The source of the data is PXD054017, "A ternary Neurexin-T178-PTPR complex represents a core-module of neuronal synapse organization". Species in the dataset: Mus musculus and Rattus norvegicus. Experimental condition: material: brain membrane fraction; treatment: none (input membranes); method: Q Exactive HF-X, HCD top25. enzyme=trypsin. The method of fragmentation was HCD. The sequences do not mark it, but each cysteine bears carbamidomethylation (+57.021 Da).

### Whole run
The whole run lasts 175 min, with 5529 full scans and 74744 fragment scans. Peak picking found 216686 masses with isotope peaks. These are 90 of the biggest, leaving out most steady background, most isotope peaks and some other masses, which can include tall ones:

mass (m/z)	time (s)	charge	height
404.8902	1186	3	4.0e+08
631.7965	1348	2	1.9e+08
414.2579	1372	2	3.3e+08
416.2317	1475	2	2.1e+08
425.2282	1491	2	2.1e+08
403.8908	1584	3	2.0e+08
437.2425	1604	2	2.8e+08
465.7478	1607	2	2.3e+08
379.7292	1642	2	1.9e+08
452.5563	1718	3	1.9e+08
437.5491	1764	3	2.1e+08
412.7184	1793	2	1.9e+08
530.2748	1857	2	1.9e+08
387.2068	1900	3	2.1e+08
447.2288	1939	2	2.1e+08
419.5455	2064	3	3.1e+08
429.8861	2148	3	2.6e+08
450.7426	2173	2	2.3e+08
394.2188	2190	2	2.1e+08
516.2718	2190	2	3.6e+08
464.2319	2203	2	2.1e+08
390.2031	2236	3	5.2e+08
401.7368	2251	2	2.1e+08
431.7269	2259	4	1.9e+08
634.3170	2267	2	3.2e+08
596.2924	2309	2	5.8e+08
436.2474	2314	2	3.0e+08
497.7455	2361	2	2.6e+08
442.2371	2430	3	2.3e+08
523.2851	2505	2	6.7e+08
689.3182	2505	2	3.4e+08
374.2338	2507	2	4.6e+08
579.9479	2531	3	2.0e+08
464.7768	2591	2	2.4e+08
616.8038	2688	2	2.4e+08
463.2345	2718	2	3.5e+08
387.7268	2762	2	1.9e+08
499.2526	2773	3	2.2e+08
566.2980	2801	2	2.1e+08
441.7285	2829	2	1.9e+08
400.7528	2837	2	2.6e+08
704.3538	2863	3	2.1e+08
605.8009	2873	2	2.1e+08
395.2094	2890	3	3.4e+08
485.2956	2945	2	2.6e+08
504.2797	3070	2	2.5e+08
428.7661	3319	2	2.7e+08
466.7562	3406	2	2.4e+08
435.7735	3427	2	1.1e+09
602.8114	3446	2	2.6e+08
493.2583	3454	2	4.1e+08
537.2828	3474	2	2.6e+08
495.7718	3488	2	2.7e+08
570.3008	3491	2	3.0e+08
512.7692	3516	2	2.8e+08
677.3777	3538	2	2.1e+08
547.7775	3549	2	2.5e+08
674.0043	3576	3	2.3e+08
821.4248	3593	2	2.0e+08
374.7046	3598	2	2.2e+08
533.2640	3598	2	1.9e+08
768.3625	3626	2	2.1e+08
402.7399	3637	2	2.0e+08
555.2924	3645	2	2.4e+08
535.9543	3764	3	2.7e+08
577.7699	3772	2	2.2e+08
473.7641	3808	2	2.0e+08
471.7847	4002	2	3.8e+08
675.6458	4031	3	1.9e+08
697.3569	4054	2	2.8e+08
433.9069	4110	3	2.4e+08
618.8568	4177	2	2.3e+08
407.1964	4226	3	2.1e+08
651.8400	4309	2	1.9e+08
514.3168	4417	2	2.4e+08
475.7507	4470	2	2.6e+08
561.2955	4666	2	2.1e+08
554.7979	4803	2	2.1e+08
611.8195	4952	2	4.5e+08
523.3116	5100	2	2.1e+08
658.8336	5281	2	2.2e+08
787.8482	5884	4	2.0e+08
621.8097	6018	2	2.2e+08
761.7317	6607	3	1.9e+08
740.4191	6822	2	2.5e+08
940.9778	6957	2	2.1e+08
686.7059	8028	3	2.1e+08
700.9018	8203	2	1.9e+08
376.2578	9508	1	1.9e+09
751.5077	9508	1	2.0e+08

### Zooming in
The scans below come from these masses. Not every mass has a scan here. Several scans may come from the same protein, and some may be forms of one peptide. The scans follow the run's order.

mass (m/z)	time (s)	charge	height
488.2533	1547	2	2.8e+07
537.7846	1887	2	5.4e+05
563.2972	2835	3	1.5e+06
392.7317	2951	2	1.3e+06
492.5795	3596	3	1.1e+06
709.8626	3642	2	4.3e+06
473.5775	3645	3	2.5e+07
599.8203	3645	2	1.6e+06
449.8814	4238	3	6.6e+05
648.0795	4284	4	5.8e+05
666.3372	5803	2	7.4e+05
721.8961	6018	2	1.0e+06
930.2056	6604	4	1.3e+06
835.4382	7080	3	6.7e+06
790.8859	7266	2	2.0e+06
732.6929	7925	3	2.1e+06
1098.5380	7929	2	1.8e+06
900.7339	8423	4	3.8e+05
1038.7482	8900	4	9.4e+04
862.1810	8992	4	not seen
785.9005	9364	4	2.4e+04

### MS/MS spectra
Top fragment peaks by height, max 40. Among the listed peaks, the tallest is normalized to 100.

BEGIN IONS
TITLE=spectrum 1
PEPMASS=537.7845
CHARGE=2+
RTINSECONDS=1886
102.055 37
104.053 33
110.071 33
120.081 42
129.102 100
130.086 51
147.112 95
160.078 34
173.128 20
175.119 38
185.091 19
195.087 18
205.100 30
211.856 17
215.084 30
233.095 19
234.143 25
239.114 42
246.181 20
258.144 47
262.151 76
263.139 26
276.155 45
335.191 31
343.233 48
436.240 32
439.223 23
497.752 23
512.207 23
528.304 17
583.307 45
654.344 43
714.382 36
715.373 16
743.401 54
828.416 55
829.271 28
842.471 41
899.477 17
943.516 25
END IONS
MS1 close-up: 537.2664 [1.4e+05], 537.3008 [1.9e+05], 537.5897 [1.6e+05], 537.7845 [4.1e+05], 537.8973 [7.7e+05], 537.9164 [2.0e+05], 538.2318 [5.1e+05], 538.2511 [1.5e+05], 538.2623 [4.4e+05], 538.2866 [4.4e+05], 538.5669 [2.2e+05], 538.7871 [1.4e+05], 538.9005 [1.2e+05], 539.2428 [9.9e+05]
Best candidate: MTVSQGQPVK
Confidence in the match: 98%
Not ruled out: none in contention
Fragment assignments:
104.053	immonium M
129.102	y1-H2O
130.086	y1-NH3
147.112	y1
205.100	a2
215.084	b2-H2O
233.095	b2
246.181	y2
343.233	y3
743.401	y7
842.471	y8
943.516	y9

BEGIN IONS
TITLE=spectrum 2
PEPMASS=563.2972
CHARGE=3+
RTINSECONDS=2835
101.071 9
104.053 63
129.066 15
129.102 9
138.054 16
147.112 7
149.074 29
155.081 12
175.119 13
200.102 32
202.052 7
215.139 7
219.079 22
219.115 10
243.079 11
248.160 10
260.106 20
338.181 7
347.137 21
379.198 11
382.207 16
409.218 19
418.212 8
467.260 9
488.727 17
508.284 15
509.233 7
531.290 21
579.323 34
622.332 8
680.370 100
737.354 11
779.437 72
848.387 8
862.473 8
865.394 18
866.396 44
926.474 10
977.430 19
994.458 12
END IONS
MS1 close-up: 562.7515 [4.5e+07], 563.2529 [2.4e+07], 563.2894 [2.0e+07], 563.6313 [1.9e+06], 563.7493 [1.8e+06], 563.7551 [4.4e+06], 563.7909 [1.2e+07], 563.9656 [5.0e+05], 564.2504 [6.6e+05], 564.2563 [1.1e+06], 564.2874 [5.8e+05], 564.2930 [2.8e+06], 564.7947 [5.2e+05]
Best candidate: no peptide assigned
Seems to contain ions of: GAAM(ox)VTAVAYR [z=2] - b2 129.066, y1 175.119, b3 200.102, y2 338.181, b4 347.137, y3 409.218, y4 508.284, y5 579.323, y6 680.370, y7 779.437, y8 926.474

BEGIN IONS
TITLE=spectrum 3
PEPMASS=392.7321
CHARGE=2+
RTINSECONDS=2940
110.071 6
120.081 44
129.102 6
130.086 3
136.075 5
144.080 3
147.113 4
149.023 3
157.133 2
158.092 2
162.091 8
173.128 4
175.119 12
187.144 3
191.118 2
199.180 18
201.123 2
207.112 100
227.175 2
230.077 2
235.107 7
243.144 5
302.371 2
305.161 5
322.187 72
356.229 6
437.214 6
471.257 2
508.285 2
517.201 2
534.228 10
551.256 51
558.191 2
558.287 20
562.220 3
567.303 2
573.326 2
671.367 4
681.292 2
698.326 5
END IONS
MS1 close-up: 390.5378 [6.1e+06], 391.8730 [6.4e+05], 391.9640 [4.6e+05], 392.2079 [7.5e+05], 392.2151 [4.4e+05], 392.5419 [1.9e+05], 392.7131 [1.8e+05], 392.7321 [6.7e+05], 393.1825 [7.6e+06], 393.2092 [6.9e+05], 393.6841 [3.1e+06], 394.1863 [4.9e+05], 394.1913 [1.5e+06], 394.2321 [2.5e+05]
Best candidate: unidentified

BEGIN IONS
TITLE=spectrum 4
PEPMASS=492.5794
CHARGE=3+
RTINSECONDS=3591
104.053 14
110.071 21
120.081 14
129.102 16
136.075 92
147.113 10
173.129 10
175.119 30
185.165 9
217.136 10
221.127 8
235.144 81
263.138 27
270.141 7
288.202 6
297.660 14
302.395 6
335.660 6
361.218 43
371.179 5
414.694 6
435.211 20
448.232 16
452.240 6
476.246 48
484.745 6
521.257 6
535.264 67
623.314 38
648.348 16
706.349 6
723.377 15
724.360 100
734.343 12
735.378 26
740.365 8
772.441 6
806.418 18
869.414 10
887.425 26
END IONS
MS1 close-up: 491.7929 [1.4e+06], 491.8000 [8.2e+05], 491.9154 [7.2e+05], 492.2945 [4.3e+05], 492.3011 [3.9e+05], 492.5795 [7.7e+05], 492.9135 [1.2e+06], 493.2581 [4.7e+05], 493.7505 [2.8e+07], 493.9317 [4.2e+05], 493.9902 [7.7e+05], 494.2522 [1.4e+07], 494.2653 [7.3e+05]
Best candidate: KWHSMASLSCIR
Confidence in the match: 99%
Not ruled out: none in contention
Fragment assignments:
104.053	immonium M
110.071	immonium H
175.119	y1
270.141	b4++
288.202	y2
335.660	b5++
371.179	b6++
414.694	b7++
435.211	b3-NH3
448.232	y3
452.240	b3
521.257	b4-H2O
535.264	y4
648.348	y5
735.378	y6
806.418	y7

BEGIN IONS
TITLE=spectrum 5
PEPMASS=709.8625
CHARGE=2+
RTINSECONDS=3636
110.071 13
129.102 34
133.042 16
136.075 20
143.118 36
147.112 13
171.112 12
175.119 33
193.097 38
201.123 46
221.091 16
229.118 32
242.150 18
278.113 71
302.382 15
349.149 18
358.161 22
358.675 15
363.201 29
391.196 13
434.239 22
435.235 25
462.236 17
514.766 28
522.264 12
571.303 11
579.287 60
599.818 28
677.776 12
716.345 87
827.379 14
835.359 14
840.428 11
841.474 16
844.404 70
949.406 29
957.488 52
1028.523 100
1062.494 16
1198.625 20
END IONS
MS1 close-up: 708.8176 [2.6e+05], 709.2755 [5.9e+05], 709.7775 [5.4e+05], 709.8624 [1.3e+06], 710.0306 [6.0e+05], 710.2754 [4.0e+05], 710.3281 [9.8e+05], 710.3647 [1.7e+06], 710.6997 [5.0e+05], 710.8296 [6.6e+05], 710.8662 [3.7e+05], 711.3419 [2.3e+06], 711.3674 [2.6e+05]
Best candidate: GYGIALQHGSPYR
Confidence in the match: 99%
Not ruled out: none in contention
Fragment assignments:
110.071	immonium H
136.075	immonium Y
143.118	int. GI-CO
171.112	int. GI
175.119	y1
193.097	a2
221.091	b2
242.150	int. LQ
278.113	b3
358.675	y6++
363.201	a4
391.196	b4
434.239	a5
435.235	y3
462.236	b5
514.766	y9++
522.264	y4
571.303	y10++
579.287	y5
599.818	y11++
716.345	y6
827.379	y7-NH3
840.428	b8
844.404	y7
957.488	y8
1028.523	y9
1198.625	y11
Apparently also in the isolation window: DLEINAEEETEK [z=2] - y1 147.112, b2 229.118, b3 358.161, y7 835.359, y8 949.406, y9 1062.494

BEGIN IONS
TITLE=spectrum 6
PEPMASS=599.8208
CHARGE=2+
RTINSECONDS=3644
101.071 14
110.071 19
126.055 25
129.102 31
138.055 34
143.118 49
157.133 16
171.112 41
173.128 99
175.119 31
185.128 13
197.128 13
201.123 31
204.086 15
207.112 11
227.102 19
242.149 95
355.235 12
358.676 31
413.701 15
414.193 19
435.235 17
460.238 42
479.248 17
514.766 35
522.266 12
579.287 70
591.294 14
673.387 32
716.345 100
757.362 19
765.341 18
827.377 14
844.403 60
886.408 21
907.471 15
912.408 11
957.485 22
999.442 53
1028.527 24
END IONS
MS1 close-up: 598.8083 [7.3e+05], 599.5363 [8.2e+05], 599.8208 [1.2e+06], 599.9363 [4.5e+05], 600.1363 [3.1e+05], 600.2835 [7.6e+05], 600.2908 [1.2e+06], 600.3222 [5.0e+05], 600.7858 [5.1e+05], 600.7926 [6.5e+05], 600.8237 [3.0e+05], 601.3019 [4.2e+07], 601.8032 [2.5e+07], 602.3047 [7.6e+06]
Relative to scan 5, the neutral mass is about 220.08 Da lighter. Recurring here: that scan's y4, y5, y6, y6++, y7, y8, y9 and y9++. Shifted by that mass: scan 5's b4 to 171.112 (b2 here), b5 to 242.149 (b3 here).
Best candidate: GIALQHGSPYR
Confidence in the match: 99%
Not ruled out: none in contention
Fragment assignments:
101.071	immonium Q
110.071	immonium H
143.118	a2
157.133	int. IA-CO
171.112	b2
175.119	y1
185.128	int. IA
242.149	b3
355.235	b4
358.676	y6++
413.701	y7-H2O++
414.193	y7-NH3++
435.235	y3
479.248	y8++
514.766	y9++
522.266	y4
579.287	y5
716.345	y6
827.377	y7-NH3
844.403	y7
957.485	y8
1028.527	y9

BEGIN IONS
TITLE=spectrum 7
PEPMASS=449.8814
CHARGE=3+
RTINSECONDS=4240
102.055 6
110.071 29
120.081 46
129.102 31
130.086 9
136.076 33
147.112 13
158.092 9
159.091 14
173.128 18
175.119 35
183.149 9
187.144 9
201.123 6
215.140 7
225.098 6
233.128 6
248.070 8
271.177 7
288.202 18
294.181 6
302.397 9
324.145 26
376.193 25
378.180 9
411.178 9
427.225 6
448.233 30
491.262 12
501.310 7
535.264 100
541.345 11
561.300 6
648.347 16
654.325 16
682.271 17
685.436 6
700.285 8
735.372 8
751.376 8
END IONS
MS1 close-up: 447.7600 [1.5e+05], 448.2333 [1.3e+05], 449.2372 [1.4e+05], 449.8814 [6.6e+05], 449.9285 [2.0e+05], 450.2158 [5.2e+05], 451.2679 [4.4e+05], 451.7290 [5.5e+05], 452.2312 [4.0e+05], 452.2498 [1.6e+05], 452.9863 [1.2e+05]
Against scan 4, this peptide measures about 128.09 Da lighter. Shared peaks include scan 4's y1, y2, y3, y4, y5 and y6. Shifted by that mass: that scan's b3 to 324.145 (b2 here).
Best candidate: WHSMASLSCIR
Confidence in the match: 99%
Not ruled out: none in contention
Fragment assignments:
110.071	immonium H
158.092	y1-NH3
159.091	immonium W
173.128	int. SL-CO
175.119	y1
201.123	int. SL
225.098	int. HS
248.070	int. SC
271.177	y2-NH3
288.202	y2
324.145	b2
411.178	b3
448.233	y3
535.264	y4
648.347	y5
682.271	b6-H2O
700.285	b6
735.372	y6

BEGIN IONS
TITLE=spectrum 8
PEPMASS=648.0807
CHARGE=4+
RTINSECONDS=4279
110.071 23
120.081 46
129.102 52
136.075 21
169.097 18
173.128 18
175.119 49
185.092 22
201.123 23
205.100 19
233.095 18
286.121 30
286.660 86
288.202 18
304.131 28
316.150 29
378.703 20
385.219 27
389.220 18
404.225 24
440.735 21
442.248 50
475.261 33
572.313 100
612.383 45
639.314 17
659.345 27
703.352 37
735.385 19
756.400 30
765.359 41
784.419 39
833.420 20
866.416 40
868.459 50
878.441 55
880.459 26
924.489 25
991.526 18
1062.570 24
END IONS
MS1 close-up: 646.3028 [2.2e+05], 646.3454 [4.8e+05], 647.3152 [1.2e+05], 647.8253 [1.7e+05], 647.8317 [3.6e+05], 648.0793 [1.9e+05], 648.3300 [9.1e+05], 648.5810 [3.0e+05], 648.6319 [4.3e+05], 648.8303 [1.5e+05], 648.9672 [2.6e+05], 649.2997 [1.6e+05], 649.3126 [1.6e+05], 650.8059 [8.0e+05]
Best candidate: unidentified

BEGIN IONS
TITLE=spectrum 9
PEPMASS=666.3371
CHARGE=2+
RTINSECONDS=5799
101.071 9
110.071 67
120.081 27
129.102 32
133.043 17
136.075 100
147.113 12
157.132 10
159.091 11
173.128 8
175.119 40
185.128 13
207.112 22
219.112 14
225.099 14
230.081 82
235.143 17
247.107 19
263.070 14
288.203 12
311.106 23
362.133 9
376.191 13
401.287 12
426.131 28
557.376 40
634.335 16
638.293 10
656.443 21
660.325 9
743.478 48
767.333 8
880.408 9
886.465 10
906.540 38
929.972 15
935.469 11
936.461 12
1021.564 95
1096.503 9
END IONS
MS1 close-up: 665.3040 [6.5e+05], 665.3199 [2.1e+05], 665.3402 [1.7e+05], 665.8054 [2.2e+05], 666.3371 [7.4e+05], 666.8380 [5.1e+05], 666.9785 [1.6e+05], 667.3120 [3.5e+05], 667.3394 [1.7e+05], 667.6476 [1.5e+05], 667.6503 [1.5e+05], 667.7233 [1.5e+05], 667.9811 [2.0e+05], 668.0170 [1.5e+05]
Best candidate: YM(ox)DYSVGVLLR
Confidence in the match: 99%
Not ruled out: none in contention
Fragment assignments:
136.075	immonium Y
175.119	y1
247.107	b2-CH4SO
263.070	int. M(ox)D
288.203	y2
311.106	b2
362.133	b3-CH4SO
401.287	y3
426.131	b3
557.376	y5
634.335	precursor-CH4SO++
656.443	y6
743.478	y7
906.540	y8
1021.564	y9
Apparently also in the isolation window: YVDEAHQYILEFDGGSR [z=3] - y4 376.191, y6 638.293, y7 767.333, y8 880.408

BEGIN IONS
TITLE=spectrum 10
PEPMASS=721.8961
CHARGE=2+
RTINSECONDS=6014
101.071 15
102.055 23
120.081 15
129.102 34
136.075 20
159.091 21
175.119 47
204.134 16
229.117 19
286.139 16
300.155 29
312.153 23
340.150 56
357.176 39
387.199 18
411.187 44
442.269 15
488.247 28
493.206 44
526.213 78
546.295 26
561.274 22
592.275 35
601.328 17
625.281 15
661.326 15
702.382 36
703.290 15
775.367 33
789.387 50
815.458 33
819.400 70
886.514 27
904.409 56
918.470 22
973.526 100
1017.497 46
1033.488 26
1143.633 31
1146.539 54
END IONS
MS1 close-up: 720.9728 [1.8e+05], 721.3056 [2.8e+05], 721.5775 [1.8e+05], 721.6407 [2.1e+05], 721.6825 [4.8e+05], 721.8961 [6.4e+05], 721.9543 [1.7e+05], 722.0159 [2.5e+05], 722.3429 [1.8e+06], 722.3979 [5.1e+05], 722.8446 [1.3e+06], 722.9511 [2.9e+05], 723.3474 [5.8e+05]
Best candidate: ADIGISALTITPDR
Confidence in the match: 99%
Not ruled out: none in contention
Fragment assignments:
175.119	y1
286.139	int. DIG
300.155	b3
357.176	b4
387.199	y3
488.247	y4
601.328	y5
702.382	y6
815.458	y7
973.526	y9
1143.633	y11

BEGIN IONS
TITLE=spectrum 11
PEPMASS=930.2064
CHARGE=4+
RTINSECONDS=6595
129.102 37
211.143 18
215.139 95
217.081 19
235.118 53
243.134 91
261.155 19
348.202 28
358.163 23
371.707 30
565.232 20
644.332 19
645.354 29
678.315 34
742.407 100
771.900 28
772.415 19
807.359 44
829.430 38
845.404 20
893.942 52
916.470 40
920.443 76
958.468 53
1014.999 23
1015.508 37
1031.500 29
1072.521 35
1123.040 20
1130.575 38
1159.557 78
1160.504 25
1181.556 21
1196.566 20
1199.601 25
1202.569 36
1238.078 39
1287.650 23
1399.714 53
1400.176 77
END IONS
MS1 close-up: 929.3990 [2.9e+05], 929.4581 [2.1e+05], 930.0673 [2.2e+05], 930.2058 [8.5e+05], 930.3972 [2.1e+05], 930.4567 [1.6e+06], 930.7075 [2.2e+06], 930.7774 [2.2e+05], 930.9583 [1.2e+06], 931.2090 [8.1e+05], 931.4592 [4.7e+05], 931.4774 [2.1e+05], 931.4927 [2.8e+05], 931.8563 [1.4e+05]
Best candidate: no confident match

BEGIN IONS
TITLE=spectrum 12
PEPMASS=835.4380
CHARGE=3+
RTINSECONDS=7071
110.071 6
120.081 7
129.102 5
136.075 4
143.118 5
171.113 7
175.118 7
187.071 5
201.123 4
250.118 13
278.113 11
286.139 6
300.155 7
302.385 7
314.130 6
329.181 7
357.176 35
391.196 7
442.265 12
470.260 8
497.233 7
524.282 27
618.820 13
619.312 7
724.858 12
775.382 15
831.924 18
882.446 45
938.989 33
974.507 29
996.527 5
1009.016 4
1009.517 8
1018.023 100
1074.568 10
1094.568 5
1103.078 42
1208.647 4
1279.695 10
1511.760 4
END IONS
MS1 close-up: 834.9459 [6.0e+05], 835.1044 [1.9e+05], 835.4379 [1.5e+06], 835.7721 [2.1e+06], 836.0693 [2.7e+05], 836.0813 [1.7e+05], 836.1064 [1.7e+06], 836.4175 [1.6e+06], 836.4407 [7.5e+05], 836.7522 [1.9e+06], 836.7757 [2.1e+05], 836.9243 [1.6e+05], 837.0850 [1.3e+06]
Against scan 10, the neutral mass is about 1061.51 Da heavier. The peaks in common include scan 10's b3, b4 and y1.
Best candidate: ADIGISALTITPDRENVVDFTTR
Confidence in the match: 99%
Not ruled out: none in contention
Fragment assignments:
120.081	immonium F
143.118	int. IG-CO
171.113	int. IG
175.118	y1
187.071	b2
201.123	int. IS
286.139	int. DIG
300.155	b3
314.130	int. TPD
329.181	a4
357.176	b4
442.265	a5
470.260	b5
524.282	y4
618.820	y10++
619.312	y10++ isotope
724.858	y12++
775.382	y13++
831.924	y14++
882.446	y15++
938.989	y16++
974.507	y17++
1009.016	y18-H2O++
1009.517	y18-NH3++
1018.023	y18++
1074.568	y19++
1094.568	y20-NH3++
1103.078	y20++

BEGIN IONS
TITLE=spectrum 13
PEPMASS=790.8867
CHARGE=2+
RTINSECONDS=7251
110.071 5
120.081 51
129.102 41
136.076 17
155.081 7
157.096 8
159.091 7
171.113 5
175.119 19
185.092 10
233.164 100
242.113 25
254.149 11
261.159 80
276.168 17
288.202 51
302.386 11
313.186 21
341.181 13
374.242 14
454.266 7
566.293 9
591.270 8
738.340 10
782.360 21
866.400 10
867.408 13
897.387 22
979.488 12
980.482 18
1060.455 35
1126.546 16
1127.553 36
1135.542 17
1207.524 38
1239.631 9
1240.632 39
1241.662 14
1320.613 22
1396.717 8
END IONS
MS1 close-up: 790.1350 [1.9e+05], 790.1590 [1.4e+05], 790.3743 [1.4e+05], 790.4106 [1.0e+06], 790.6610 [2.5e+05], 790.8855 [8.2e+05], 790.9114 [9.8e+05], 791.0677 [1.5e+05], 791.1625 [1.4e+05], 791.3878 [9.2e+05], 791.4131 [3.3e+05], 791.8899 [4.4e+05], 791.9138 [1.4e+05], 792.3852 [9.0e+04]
Best candidate: FIIFYDSEYDIR
Confidence in the match: 99%
Not ruled out: none in contention
Fragment assignments:
120.081	immonium F
136.076	immonium Y
175.119	y1
233.164	a2
261.159	b2
288.202	y2
374.242	b3
566.293	y4
782.360	y6
897.387	y7
1060.455	y8
1207.524	y9
1320.613	y10

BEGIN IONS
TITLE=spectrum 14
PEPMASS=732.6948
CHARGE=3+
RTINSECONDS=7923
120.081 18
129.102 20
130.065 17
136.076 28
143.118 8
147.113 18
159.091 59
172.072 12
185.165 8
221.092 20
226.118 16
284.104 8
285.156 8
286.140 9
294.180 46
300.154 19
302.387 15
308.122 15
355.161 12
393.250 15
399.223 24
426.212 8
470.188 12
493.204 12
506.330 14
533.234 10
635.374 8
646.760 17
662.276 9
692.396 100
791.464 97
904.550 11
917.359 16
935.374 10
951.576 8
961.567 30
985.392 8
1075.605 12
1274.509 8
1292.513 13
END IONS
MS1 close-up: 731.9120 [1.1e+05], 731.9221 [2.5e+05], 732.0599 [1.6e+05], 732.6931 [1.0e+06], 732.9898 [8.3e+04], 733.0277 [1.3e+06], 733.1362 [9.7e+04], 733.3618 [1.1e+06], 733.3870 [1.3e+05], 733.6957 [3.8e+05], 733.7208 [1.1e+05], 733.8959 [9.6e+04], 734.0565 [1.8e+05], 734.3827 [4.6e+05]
Best candidate: YGSPQEDGTWNGLVGELVFK
Confidence in the match: 99%
Not ruled out: none in contention
Fragment assignments:
120.081	immonium F
129.102	y1-H2O
136.076	immonium Y
147.113	y1
159.091	immonium W
172.072	int. NG
221.092	b2
226.118	int. PQ
285.156	int. NGL
286.140	int. VGE
294.180	y2
300.154	int. GEL
308.122	b3
355.161	int. PQE
393.250	y3
399.223	int. LVGE
470.188	int. PQED
506.330	y4
533.234	b5
635.374	y5
662.276	b6
692.396	y6
791.464	y7
904.550	y8
917.359	b9-H2O
935.374	b9
961.567	y9
1075.605	y10
1274.509	b12-H2O
1292.513	b12

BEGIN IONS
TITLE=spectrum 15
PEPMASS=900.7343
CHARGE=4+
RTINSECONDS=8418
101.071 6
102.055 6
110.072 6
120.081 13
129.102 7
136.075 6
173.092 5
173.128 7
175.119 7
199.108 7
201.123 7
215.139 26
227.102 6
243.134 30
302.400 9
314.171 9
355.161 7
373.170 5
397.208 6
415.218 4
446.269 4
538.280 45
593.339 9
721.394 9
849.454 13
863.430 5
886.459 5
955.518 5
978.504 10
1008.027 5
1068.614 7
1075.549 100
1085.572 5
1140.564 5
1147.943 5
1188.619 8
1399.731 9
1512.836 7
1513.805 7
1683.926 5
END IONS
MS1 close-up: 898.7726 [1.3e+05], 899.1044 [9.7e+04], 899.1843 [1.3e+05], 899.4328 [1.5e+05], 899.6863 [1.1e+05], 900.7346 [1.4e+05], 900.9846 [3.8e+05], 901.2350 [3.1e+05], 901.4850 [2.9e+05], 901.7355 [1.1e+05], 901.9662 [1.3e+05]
Best candidate: IEATLDSLGISDELKEKLEDVLIPEQQFTLGR
Confidence in the match: 90%
Not ruled out: none in contention
Fragment assignments:
101.071	immonium Q
102.055	immonium E
120.081	immonium F
173.092	int. AT
173.128	int. SL-CO
175.119	y1
199.108	int. PE-CO
201.123	int. SL
215.139	a2
227.102	int. PE
243.134	b2
314.171	b3
355.161	int. PEQ
373.170	int. DSLG
397.208	b4-H2O
415.218	b4
446.269	y4
538.280	y9++
593.339	y5
721.394	y6
849.454	y7
978.504	y8
1008.027	y17++
1075.549	y9
1188.619	y10

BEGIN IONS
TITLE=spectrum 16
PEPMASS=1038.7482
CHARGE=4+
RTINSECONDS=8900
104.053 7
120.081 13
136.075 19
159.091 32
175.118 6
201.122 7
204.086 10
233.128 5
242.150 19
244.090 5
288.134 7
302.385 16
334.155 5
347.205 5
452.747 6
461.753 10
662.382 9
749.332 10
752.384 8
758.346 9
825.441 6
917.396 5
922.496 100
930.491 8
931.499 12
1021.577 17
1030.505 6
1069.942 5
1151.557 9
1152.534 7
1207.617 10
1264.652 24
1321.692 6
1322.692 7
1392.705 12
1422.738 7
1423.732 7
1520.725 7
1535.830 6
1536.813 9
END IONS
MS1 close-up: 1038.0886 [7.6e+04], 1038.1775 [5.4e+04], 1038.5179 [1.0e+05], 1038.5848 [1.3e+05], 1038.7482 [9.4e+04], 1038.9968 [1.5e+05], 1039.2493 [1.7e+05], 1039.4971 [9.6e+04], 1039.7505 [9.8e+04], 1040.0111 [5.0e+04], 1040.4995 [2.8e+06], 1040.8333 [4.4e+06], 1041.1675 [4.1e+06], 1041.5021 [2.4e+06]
Best candidate: LQMGSMTSTTLYNSMWFVYGSFVQQGGEVPYTTLATR
Confidence in the match: 90%
Not ruled out: none in contention
Fragment assignments:
104.053	immonium M
120.081	immonium F
136.075	immonium Y
159.091	immonium W
175.118	y1
242.150	b2
244.090	int. GGE
334.155	int. WF
347.205	y3
452.747	y8-H2O++
461.753	y8++
662.382	y6
749.332	b7
752.384	y14-NH3++
825.441	y7
922.496	y8
1021.577	y9
1151.557	b11
1207.617	y11
1264.652	y12
1392.705	y13

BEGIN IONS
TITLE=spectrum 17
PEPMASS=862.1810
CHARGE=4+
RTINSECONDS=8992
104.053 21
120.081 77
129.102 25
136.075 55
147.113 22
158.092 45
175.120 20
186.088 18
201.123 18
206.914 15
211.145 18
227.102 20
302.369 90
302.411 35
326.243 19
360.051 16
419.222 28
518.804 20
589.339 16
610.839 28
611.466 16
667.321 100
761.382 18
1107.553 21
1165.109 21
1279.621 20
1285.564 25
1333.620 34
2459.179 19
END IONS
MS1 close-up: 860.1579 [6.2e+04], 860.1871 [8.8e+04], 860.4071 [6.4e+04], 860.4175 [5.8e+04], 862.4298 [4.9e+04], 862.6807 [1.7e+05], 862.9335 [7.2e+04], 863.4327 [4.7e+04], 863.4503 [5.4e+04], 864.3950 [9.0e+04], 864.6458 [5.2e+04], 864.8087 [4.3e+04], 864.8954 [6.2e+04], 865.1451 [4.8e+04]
Best candidate: not identified

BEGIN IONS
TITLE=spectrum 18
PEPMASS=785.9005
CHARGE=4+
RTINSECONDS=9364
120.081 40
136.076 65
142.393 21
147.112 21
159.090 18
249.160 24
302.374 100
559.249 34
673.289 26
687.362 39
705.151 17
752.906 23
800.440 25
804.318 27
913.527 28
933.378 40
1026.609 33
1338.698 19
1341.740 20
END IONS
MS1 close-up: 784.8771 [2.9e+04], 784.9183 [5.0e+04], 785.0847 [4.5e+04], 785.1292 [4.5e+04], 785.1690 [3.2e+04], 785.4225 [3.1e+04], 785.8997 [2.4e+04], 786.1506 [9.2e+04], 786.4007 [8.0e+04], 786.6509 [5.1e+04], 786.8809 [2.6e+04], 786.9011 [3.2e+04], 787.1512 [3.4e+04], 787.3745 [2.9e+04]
Best candidate: DPFAQNMEISNLYIYDTVLLLANAFHK
Confidence in the match: 90%
Not ruled out: none in contention
Fragment assignments:
120.081	immonium F
136.076	immonium Y
147.112	y1
559.249	b5
673.289	b6
687.362	y6
752.906	y13++
800.440	y7
804.318	b7
913.527	y8
933.378	b8
1026.609	y9
1341.740	y12

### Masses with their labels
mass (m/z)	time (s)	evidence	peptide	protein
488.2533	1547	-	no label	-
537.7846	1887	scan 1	MTVSQGQPVK	Tyro3
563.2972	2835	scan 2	no label	-
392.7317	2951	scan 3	no label	-
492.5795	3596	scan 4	KWHSMASLSCIR	Grid2
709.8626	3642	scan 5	GYGIALQHGSPYR	Grid2 (or a close relative)
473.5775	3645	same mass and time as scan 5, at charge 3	GYGIALQHGSPYR	Grid2 (or a close relative)
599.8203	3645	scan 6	GIALQHGSPYR	Grid2 (or a close relative)
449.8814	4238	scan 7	WHSMASLSCIR	Grid2
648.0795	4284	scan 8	no label	-
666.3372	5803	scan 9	YM(ox)DYSVGVLLR	Grid2
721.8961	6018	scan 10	ADIGISALTITPDR	Grid2
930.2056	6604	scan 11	no label	-
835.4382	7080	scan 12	ADIGISALTITPDRENVVDFTTR	Grid2
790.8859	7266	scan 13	FIIFYDSEYDIR	Grid2
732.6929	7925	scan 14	YGSPQEDGTWNGLVGELVFK	Grid2
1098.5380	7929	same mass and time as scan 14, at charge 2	YGSPQEDGTWNGLVGELVFK	Grid2
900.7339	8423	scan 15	IEATLDSLGISDELKEKLEDVLIPEQQFTLGR	Tyro3
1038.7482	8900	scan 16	LQMGSMTSTTLYNSMWFVYGSFVQQGGEVPYTTLATR	Grid2
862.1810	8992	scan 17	no label	-
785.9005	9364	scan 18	DPFAQNMEISNLYIYDTVLLLANAFHK	Grid2

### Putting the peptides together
- Scans 1 and 15: 2 peptides of Tyrosine-protein kinase receptor TYRO3 (Tyro3, P55144). These scans cover residues 42-51 and 481-512 of its 880 residues.
- Scans 4, 5, 6, 7, 9, 10, 12, 13, 14, 16 and 18: 11 peptides of Glutamate receptor ionotropic, delta-2 (Grid2, Q61625). These scans cover residues 168-179, 314-340, 346-357, 496-515, 517-550, 595-631 and 769-781 of its 1007 residues. 2 of the peptides could also come from a close relative.